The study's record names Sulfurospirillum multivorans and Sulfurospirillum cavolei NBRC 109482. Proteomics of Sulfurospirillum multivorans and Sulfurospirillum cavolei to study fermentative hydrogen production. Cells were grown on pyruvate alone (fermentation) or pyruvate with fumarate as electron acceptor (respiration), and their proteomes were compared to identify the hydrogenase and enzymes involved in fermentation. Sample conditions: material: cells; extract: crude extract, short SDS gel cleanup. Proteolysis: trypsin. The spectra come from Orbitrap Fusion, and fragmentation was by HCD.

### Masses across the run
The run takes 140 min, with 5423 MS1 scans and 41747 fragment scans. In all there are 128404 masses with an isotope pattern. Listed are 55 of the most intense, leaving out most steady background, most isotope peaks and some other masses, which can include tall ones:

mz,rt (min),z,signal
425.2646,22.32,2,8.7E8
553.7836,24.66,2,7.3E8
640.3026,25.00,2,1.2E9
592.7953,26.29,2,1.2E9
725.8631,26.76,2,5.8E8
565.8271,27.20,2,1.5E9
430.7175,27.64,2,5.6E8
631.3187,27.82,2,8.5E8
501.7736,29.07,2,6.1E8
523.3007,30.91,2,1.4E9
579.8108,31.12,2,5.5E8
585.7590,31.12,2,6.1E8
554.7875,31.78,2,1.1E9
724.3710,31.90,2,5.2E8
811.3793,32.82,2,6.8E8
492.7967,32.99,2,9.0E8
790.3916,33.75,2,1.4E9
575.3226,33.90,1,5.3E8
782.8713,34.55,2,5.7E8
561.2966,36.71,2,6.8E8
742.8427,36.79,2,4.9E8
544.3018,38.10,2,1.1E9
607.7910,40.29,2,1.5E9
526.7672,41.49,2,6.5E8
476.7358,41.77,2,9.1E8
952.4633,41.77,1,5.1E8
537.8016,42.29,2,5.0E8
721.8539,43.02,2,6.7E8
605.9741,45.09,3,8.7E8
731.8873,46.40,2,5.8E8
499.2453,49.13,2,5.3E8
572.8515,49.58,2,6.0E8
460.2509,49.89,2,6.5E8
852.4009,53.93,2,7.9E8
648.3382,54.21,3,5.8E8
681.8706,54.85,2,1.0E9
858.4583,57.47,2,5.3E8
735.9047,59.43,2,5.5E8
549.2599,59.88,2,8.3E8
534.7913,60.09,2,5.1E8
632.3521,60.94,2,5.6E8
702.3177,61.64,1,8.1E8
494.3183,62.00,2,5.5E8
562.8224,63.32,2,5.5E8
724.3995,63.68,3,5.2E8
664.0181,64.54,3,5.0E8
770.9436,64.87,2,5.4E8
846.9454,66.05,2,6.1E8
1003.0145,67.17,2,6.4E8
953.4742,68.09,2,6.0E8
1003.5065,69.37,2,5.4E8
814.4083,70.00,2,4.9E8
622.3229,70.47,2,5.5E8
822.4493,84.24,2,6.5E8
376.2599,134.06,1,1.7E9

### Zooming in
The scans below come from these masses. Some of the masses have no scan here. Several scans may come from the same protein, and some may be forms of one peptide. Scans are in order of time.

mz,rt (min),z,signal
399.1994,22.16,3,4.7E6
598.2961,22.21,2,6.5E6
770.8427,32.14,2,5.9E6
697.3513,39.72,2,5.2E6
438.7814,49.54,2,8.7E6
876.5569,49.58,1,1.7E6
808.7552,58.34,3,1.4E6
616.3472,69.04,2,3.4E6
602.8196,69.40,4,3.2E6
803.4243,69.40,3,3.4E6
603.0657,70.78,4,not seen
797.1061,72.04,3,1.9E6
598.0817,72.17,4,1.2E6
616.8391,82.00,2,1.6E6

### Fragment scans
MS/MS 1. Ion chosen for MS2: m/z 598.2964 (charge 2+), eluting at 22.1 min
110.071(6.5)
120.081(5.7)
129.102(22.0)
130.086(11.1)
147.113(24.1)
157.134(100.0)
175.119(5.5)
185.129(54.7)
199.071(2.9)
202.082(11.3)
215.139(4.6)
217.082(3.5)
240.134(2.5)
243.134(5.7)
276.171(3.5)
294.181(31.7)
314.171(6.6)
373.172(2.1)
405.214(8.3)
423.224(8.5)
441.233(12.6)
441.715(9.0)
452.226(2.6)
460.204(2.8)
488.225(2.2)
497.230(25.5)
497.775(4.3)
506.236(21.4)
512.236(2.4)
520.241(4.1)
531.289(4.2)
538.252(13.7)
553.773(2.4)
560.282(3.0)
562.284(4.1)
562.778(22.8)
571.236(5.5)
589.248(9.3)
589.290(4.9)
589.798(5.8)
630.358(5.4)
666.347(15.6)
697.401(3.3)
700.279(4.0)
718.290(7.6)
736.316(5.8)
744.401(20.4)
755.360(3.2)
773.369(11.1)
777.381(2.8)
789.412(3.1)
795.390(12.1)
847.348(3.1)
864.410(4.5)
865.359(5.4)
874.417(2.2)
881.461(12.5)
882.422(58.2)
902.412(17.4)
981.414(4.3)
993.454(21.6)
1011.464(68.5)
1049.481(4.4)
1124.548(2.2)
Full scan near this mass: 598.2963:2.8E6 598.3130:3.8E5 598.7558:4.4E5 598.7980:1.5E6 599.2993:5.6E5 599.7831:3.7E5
Labelled peaks: imm. F at 120.081, y1-H2O at 129.102, y1-NH3 at 130.086, y1 at 147.113, a2 at 157.134, b2 at 185.129, ES-H2O internal at 199.071, LE-CO internal at 215.139, ES internal at 217.082, LE internal at 243.134, y2-H2O at 276.171, y2 at 294.181, b3 at 314.171, EKD internal at 373.172, y3-H2O at 405.214, y3 at 423.224, y7^2+ at 441.715, SEKD internal at 460.204, y8-H2O^2+ at 497.230, y8^2+ at 506.236, b5-H2O at 512.236, y4-H2O at 520.241, y4 at 538.252, y9-H2O^2+ at 553.773, y9^2+ at 562.778, parent-H2O^2+ at 589.290, y5 at 666.347, b7-H2O at 755.360, b7 at 773.369, y6-H2O at 777.381, y6 at 795.390, y7-H2O at 864.410, a8 at 874.417, y7 at 882.422, b8 at 902.412, y8-H2O at 993.454, y8 at 1011.464, b9 at 1049.481, y9 at 1124.548
ID: ALESEKDEFK (0.99)

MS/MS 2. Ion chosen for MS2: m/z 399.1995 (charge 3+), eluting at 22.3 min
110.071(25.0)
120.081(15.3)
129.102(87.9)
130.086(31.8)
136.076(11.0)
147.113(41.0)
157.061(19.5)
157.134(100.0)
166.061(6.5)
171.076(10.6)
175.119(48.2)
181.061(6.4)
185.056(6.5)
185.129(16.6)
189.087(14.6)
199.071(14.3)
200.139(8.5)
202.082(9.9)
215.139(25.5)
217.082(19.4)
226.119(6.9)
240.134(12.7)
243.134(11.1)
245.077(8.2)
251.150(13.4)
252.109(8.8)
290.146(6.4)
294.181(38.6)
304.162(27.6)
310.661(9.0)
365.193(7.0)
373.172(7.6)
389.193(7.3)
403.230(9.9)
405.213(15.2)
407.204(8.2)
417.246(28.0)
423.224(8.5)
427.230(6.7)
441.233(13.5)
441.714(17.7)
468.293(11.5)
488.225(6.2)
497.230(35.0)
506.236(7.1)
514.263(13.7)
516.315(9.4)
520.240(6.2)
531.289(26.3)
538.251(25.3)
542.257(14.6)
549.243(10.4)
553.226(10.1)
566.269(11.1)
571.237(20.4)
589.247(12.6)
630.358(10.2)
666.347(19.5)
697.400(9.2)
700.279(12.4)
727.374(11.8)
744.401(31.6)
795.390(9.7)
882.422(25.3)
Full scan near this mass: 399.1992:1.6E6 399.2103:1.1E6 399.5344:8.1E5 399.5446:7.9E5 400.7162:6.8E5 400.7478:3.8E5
Same neutral mass as scan 1, at another charge and at about the same time. Recurring here: that scan's y2, y3, y4, y5, y6, y7, y7^2+ and y8^2+.
Labelled peaks: imm. F at 120.081, y1-H2O at 129.102, y1-NH3 at 130.086, y1 at 147.113, a2 at 157.134, b2 at 185.129, y2 at 294.181, EKD internal at 373.172, y6-H2O^2+ at 389.193, y3-H2O at 405.213, y3 at 423.224, y7^2+ at 441.714, y8-H2O^2+ at 497.230, y8^2+ at 506.236, y4-H2O at 520.240, y4 at 538.251, y5 at 666.347, y6 at 795.390, y7 at 882.422
ID: ALESEKDEFK (0.99)

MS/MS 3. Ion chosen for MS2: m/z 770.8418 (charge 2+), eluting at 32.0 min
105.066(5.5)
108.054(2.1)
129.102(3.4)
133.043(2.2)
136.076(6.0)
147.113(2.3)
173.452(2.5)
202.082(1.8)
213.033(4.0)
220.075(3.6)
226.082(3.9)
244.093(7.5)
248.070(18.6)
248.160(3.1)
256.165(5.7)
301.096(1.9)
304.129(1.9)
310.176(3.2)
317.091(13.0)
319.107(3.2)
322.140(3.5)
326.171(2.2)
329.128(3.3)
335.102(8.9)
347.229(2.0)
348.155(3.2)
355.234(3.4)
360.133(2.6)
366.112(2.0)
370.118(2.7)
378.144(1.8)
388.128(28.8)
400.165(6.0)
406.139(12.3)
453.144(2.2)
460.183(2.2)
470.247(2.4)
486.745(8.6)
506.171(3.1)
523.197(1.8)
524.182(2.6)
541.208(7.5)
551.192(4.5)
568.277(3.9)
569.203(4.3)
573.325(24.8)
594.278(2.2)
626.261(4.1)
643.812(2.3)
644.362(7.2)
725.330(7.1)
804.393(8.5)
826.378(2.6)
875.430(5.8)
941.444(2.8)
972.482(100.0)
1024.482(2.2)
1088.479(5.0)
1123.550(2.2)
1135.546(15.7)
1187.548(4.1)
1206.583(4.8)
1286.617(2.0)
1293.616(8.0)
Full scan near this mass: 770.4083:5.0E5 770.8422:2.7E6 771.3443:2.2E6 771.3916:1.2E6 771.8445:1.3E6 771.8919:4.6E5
Labelled peaks: y1-H2O at 129.102, imm. C(cam) at 133.043, imm. Y at 136.076, y1 at 147.113, a2 at 220.075, b2 at 248.070, y2 at 248.160, C[+57.0215]SA-H2O internal at 301.096, SAY-H2O internal at 304.129, b3-H2O at 317.091, C[+57.0215]SA internal at 319.107, SAY internal at 322.140, PEV internal at 326.171, PAC[+57.0215] internal at 329.128, b3 at 335.102, y3 at 347.229, a4 at 378.144, b4-H2O at 388.128, PAC[+57.0215]A internal at 400.165, b4 at 406.139, y9^2+ at 486.745, a5 at 541.208, b5-H2O at 551.192, y10^2+ at 568.277, b5 at 569.203, y5 at 573.325, PAC[+57.0215]APE internal at 626.261, y6 at 644.362, y7 at 804.393, y8 at 875.430, y9 at 972.482, y10 at 1135.546, y11 at 1206.583, y12 at 1293.616
ID: SC[+57.0215]SAYPAC[+57.0215]APEVTK (0.99)
Looks chimeric with: GVVVVM[+15.9949]NDEIHSAR (2+, m/z 771.39): b3 at 256.165, b4 at 355.234, y4 at 470.247, y8 at 941.444, y9 at 1088.479, y10 at 1187.548, y11 at 1286.617

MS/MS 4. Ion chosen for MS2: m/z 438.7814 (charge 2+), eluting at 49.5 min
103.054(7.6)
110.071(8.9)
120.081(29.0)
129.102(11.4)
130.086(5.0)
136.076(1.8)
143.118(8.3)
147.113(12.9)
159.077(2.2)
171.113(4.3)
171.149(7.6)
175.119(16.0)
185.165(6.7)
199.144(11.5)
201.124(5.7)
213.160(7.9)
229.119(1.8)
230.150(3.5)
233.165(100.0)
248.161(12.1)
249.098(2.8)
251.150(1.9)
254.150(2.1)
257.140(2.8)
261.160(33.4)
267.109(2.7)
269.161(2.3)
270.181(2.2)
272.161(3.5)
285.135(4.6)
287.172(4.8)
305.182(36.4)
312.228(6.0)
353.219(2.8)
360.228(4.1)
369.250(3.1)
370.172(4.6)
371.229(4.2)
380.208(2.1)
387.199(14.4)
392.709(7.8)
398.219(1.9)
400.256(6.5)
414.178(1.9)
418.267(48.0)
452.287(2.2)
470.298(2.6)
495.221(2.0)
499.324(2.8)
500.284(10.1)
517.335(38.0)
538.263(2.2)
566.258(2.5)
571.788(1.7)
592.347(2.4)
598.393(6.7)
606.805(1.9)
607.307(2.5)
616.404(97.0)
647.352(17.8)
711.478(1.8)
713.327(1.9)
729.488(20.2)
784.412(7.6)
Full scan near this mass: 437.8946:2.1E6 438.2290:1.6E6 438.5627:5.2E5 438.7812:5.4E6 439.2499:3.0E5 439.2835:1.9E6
Labelled peaks: imm. F at 120.081, y1-H2O at 129.102, y1-NH3 at 130.086, LG-CO internal at 143.118, y1 at 147.113, GT internal at 159.077, LG internal at 171.113, VV-CO internal at 171.149, LV-CO internal at 185.165, VV internal at 199.144, y4-NH3^2+ at 201.124, LV internal at 213.160, y2-H2O at 230.150, a2 at 233.165, y2 at 248.161, LGT-H2O internal at 254.150, b2 at 261.160, VLG internal at 270.181, LGT internal at 272.161, y3-H2O at 287.172, y3 at 305.182, LVV internal at 312.228, b3 at 360.228, VVLG internal at 369.250, VLGT internal at 371.229, y4-H2O at 400.256, y4 at 418.267, y5-H2O at 499.324, y5 at 517.335, y6-H2O at 598.393, y6 at 616.404, y7-H2O at 711.478, y7 at 729.488
ID: FLVVLGTK (0.99)

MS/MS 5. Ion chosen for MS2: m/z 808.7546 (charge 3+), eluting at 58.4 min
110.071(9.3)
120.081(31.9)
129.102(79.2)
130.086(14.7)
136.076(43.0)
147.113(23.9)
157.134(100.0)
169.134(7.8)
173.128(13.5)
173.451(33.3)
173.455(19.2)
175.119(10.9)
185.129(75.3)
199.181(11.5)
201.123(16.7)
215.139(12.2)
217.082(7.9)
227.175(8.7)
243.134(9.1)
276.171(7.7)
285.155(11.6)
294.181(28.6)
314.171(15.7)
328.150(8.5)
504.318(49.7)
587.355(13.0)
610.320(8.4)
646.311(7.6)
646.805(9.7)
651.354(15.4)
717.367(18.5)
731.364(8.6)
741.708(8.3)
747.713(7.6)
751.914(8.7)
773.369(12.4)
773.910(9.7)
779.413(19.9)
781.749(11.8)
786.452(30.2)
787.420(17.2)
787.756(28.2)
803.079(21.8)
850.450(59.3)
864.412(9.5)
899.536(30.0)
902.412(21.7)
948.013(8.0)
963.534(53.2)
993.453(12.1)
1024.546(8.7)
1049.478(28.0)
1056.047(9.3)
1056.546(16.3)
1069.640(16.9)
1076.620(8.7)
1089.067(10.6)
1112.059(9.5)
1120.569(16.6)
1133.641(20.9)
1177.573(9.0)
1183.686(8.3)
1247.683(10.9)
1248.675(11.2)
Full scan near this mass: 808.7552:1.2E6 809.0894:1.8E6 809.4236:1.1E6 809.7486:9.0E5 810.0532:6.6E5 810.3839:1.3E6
Against scan 1, the neutral mass is about 1228.66 Da heavier. Recurring here: that scan's b2, b3, b7, b8, b9, y1 and y2. Shifted by that mass, divided by the ion's charge: scan 1's y7^2+ to 1056.047 (y18^2+ here), y8^2+ to 1120.569 (y19^2+ here).
Labelled peaks: imm. F at 120.081, y1-H2O at 129.102, y1-NH3 at 130.086, y1 at 147.113, a2 at 157.134, b2 at 185.129, LL-CO internal at 199.181, LE-CO internal at 215.139, ES internal at 217.082, LL internal at 227.175, LE internal at 243.134, y2-H2O at 276.171, NGL internal at 285.155, y2 at 294.181, b3 at 314.171, y4 at 504.318, y5-CH4SO at 587.355, b11^2+ at 646.311, y5 at 651.354, b13^2+ at 731.364, b7 at 773.369, y6 at 779.413, y7-CH4SO at 786.452, parent-CH4SO^3+ at 787.420, parent-CH4SO^3+ M+1 at 787.756, parent-NH3^3+ at 803.079, y7 at 850.450, y8-CH4SO at 899.536, b8 at 902.412, y16^2+ at 948.013, y8 at 963.534, b9 at 1049.478, y18^2+ at 1056.047, y18^2+ M+1 at 1056.546, y10-CH4SO at 1069.640, y9 at 1076.620, y19-NH3^2+ at 1112.059, y19^2+ at 1120.569, y10 at 1133.641, b10 at 1177.573, y11-CH4SO at 1183.686, y11 at 1247.683
ID: ALESEKDEFKNGLLAQM[+15.9949]PLFK (0.99)

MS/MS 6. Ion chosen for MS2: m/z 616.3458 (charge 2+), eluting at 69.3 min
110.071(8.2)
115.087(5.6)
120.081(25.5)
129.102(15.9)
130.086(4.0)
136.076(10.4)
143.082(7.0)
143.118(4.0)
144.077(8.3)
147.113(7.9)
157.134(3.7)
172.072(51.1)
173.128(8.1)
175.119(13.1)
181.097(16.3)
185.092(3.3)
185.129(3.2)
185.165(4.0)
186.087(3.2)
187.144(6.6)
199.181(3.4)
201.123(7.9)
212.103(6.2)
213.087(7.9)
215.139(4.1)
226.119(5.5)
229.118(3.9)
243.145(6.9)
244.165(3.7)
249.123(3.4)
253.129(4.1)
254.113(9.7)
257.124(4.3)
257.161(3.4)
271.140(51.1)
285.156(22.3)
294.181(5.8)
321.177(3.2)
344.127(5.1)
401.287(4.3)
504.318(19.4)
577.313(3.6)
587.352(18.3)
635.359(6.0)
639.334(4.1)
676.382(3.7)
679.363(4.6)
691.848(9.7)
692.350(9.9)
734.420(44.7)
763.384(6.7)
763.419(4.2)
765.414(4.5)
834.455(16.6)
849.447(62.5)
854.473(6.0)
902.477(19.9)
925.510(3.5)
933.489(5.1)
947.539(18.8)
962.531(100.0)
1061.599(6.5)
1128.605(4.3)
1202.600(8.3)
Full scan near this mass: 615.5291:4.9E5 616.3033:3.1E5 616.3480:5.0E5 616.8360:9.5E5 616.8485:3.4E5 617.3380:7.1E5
Relative to scan 5, this peptide measures about 1192.56 Da lighter. The peaks in common include scan 5's y1, y2 and y4.
Labelled peaks: imm. F at 120.081, y1-H2O at 129.102, y1-NH3 at 130.086, a2 at 144.077, y1 at 147.113, b2 at 172.072, a3 at 257.161, b3 at 285.156, y2 at 294.181, y4 at 504.318, y5 at 635.359, y6 at 763.419, y7 at 834.455, y8 at 947.539
ID: NGLLAQMPLFK (0.99)
Looks chimeric with: NGVIDFGELIR (2+, m/z 616.84): y1 at 175.119, b3 at 271.140, y3 at 401.287, y5 at 587.352, y6 at 734.420, y7 at 849.447, y8 at 962.531, y9 at 1061.599

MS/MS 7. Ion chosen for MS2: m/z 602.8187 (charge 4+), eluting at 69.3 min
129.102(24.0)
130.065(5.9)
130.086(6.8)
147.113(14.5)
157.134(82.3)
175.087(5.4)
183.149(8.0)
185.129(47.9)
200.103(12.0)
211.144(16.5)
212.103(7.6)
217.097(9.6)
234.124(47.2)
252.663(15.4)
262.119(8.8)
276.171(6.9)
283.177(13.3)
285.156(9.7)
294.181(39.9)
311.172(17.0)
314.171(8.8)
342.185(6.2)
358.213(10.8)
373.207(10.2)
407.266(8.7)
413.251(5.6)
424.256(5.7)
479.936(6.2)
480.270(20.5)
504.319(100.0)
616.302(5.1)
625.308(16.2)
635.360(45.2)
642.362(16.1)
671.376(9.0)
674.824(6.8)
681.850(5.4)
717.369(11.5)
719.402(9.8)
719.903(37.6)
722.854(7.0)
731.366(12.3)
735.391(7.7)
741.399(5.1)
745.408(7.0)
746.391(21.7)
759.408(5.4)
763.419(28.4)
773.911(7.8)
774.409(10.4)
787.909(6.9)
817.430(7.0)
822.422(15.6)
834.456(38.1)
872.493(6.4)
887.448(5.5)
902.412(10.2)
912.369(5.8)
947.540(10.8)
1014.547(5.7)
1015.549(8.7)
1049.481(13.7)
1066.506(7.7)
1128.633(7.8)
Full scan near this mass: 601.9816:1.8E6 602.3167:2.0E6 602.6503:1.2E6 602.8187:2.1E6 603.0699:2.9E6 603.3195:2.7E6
Against scan 5, this peptide measures about 16.00 Da lighter. Shared peaks include scan 5's b2, b3, b8, b9, b13^2+, y1, y2 and y4. Shifted by that mass: that scan's y5 to 635.360, y6 to 763.419, y7 to 834.456, y8 to 947.540.
Labelled peaks: y1-H2O at 129.102, y1-NH3 at 130.086, y1 at 147.113, a2 at 157.134, PL-CO internal at 183.149, b2 at 185.129, AQ internal at 200.103, PL internal at 211.144, y4^2+ at 252.663, y2-H2O at 276.171, NGL internal at 285.156, y2 at 294.181, b3 at 314.171, MPL internal at 342.185, PLF internal at 358.213, y3 at 407.266, KNGL internal at 413.251, y4 at 504.319, y5 at 635.360, b12^2+ at 674.824, b13-NH3^2+ at 722.854, b13^2+ at 731.366, y6-NH3 at 746.391, y6 at 763.419, b14^2+ at 787.909, y7-NH3 at 817.430, y7 at 834.456, b16^2+ at 887.448, b8 at 902.412, y8 at 947.540, b9 at 1049.481
ID: ALESEKDEFKNGLLAQMPLFK (0.99)

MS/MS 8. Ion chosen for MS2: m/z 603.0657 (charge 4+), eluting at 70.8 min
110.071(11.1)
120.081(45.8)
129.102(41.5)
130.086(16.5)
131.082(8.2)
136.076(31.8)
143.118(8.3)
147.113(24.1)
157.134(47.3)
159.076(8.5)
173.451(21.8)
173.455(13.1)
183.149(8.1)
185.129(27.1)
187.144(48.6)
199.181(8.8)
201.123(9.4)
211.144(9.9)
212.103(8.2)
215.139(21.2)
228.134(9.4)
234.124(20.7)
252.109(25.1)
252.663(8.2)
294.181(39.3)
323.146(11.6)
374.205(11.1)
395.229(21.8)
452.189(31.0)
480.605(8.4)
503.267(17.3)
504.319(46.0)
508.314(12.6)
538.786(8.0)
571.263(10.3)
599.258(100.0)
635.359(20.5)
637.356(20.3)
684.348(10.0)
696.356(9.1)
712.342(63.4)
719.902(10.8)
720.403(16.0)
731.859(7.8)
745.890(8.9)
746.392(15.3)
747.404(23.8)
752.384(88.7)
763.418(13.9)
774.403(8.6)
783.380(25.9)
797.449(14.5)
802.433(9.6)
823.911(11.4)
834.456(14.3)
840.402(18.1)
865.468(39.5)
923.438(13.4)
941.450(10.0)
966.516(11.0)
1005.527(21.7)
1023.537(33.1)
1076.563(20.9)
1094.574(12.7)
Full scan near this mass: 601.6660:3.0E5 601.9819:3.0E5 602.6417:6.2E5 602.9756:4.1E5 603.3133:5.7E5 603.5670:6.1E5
Compared with scan 7, this peptide measures about 0.99 Da heavier. The peaks in common include that scan's b2, y1, y2, y4, y4^2+, y5, y6 and y7. Shifted by that mass, divided by the ion's charge: scan 7's b13^2+ to 731.859.
Labelled peaks: imm. F at 120.081, y1-H2O at 129.102, y1-NH3 at 130.086, y1 at 147.113, a2 at 157.134, b2 at 185.129, y4^2+ at 252.663, y2 at 294.181, y4 at 504.319, y5 at 635.359, b13^2+ at 731.859, y6-NH3 at 746.392, y6 at 763.418, b15^2+ at 823.911, y7 at 834.456
ID: ALESEKDEFKN[+0.9840]GLLAQMPLFK (0.75)

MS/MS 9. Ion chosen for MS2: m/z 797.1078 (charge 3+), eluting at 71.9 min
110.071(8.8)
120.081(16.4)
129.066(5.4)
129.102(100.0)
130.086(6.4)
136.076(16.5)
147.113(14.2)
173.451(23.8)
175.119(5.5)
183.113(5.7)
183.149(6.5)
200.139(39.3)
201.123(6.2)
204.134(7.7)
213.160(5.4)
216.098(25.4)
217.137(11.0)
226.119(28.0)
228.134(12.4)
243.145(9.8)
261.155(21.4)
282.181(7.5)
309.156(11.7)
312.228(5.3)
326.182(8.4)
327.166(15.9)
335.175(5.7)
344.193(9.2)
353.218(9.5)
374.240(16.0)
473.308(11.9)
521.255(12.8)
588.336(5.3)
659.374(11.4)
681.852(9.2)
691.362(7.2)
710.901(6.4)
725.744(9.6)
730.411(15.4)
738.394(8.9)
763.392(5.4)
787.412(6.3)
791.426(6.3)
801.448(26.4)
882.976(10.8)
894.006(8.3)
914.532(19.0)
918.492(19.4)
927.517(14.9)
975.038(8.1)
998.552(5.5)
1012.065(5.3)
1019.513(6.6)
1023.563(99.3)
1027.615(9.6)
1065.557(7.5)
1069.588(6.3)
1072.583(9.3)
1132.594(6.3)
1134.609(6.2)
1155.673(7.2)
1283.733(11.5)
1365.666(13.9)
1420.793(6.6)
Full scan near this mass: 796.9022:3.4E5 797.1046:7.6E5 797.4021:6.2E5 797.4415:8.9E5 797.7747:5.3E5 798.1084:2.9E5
Labelled peaks: imm. H at 110.071, GA internal at 129.066, y1-H2O at 129.102, y1-NH3 at 130.086, y1 at 147.113, y2 at 204.134, VL internal at 213.160, b2 at 216.098, LGG internal at 228.134, y3-H2O at 243.145, y3 at 261.155, PIA internal at 282.181, b3-H2O at 326.182, b3-NH3 at 327.166, b3 at 344.193, PIAA internal at 353.218, y4 at 374.240, y5 at 473.308, y6 at 588.336, y7 at 659.374, b13^2+ at 681.852, y15^2+ at 710.901, y8 at 730.411, b14^2+ at 738.394, parent-NH3^3+ at 791.426, y9 at 801.448, y18^2+ at 882.976, y10 at 914.532, y19^2+ at 918.492, y20^2+ at 975.038, y21^2+ at 1023.563, y11 at 1027.615, y12 at 1155.673, y14 at 1283.733, y15 at 1420.793
ID: TNKPIAAIC[+57.0215]HGAQLLAAADVLGGK (0.99)

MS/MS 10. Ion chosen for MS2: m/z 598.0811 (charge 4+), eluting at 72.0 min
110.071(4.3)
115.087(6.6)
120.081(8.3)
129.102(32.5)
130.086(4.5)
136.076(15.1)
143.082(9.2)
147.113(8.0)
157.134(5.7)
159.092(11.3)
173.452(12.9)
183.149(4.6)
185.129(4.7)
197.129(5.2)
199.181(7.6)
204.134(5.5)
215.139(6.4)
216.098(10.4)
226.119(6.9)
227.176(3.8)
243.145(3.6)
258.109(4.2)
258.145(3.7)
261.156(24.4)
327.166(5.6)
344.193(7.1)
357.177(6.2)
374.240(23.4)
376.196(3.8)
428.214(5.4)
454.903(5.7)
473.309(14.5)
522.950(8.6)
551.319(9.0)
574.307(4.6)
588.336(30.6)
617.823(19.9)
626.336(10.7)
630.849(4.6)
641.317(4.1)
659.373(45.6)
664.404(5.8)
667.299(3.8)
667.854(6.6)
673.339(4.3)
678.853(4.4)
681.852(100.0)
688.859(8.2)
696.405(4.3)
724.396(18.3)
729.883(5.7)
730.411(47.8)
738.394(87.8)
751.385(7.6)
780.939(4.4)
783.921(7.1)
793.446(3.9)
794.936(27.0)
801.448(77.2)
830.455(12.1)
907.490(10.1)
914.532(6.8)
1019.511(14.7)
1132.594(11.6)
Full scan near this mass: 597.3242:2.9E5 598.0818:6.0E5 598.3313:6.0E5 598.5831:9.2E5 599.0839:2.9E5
Same neutral mass as scan 9, in a different charge state and at about the same time. Recurring here: scan 9's y3, y4, y5, y6, y7, y8, y9 and y10.
Labelled peaks: imm. H at 110.071, AA-CO internal at 115.087, y1-H2O at 129.102, y1-NH3 at 130.086, AA internal at 143.082, y1 at 147.113, IA-CO internal at 157.134, IA internal at 185.129, LL-CO internal at 199.181, y2 at 204.134, b2 at 216.098, LL internal at 227.176, y3-H2O at 243.145, AAD internal at 258.109, y3 at 261.156, b3-NH3 at 327.166, b3 at 344.193, AADV internal at 357.177, y4 at 374.240, b13^3+ at 454.903, y5 at 473.309, y6 at 588.336, b12^2+ at 617.823, PIAAIC[+57.0215] internal at 626.336, y7 at 659.373, b13-NH3^2+ at 673.339, b13^2+ at 681.852, b7 at 696.405, b14-NH3^2+ at 729.883, y8 at 730.411, b14^2+ at 738.394, b15^2+ at 794.936, y9 at 801.448, b16^2+ at 830.455, y10 at 914.532
ID: TNKPIAAIC[+57.0215]HGAQLLAAADVLGGK (0.99)

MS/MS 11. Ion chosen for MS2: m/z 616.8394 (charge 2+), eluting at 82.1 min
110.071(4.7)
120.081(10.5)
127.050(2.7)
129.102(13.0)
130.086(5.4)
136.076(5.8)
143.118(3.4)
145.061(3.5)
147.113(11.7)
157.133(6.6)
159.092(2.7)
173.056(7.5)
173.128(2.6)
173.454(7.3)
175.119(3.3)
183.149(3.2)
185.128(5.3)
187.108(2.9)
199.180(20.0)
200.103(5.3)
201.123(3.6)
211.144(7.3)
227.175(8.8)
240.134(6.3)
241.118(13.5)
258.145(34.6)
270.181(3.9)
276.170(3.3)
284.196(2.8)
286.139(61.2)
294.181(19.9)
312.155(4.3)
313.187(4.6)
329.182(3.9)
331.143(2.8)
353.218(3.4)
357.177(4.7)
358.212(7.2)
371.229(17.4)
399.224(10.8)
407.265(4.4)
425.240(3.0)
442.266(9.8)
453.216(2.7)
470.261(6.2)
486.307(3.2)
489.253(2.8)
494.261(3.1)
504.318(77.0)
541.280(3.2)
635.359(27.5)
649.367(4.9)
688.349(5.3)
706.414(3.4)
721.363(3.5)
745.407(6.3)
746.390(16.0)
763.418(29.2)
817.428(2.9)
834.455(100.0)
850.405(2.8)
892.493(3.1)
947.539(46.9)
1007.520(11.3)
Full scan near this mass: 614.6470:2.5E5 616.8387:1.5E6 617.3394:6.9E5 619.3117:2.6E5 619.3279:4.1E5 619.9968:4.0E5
Against scan 6, this peptide measures about 0.99 Da heavier. The peaks in common include that scan's y1, y2, y4, y5, y6, y7 and y8. Shifted by that mass: that scan's b2 to 173.056, b3 to 286.139.
Labelled peaks: imm. F at 120.081, y1-H2O at 129.102, y1-NH3 at 130.086, a2 at 145.061, y1 at 147.113, LA-CO internal at 157.133, b2 at 173.056, PL-CO internal at 183.149, LA internal at 185.128, LL-CO internal at 199.180, AQ internal at 200.103, PL internal at 211.144, LL internal at 227.175, a3 at 258.145, y2-H2O at 276.170, GLL internal at 284.196, b3 at 286.139, y2 at 294.181, LAQ internal at 313.187, AQM internal at 331.143, PLF internal at 358.212, a4 at 371.229, b4 at 399.224, y3 at 407.265, a5 at 442.266, b5 at 470.261, y4-H2O at 486.307, MPLF internal at 489.253, y4 at 504.318, y5 at 635.359, y6-NH3 at 746.390, y6 at 763.418, y7-NH3 at 817.428, y7 at 834.455, y8 at 947.539
ID: N[+0.9840]GLLAQMPLFK (0.99)

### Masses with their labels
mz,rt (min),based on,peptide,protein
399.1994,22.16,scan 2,ALESEKDEFK,atpF'
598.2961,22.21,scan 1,ALESEKDEFK,atpF'
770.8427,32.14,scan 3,SC[+57.0215]SAYPAC[+57.0215]APEVTK,Protease (A0AA86AJL2)
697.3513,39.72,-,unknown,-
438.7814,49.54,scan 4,FLVVLGTK,Protease (A0AA86AJL2)
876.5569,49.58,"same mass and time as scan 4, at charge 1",FLVVLGTK,Protease (A0AA86AJL2)
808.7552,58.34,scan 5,ALESEKDEFKNGLLAQM[+15.9949]PLFK,atpF'
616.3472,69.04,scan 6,NGLLAQMPLFK,atpF'
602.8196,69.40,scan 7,ALESEKDEFKNGLLAQMPLFK,atpF'
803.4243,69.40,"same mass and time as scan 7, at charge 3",ALESEKDEFKNGLLAQMPLFK,atpF'
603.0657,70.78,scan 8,ALESEKDEFKN[+0.9840]GLLAQMPLFK (uncertain),"atpF', if the peptide is right"
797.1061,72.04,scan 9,TNKPIAAIC[+57.0215]HGAQLLAAADVLGGK,Protease (A0AA86AJL2)
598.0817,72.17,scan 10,TNKPIAAIC[+57.0215]HGAQLLAAADVLGGK,Protease (A0AA86AJL2)
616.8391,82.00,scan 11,N[+0.9840]GLLAQMPLFK,atpF'

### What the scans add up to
- Scans 1, 2, 5, 6, 7 and 11: 3 peptides of ATP synthase B' chain (atpF', A0AA86AM02). These scans cover residues 110-130 of its 140 residues. Scan 8 may belong here too.
- Scans 3, 4, 9 and 10: 3 peptides of Protease (SMUL_0443, A0AA86AJL2). These scans cover residues 110-147 and 182-189 of its 192 residues.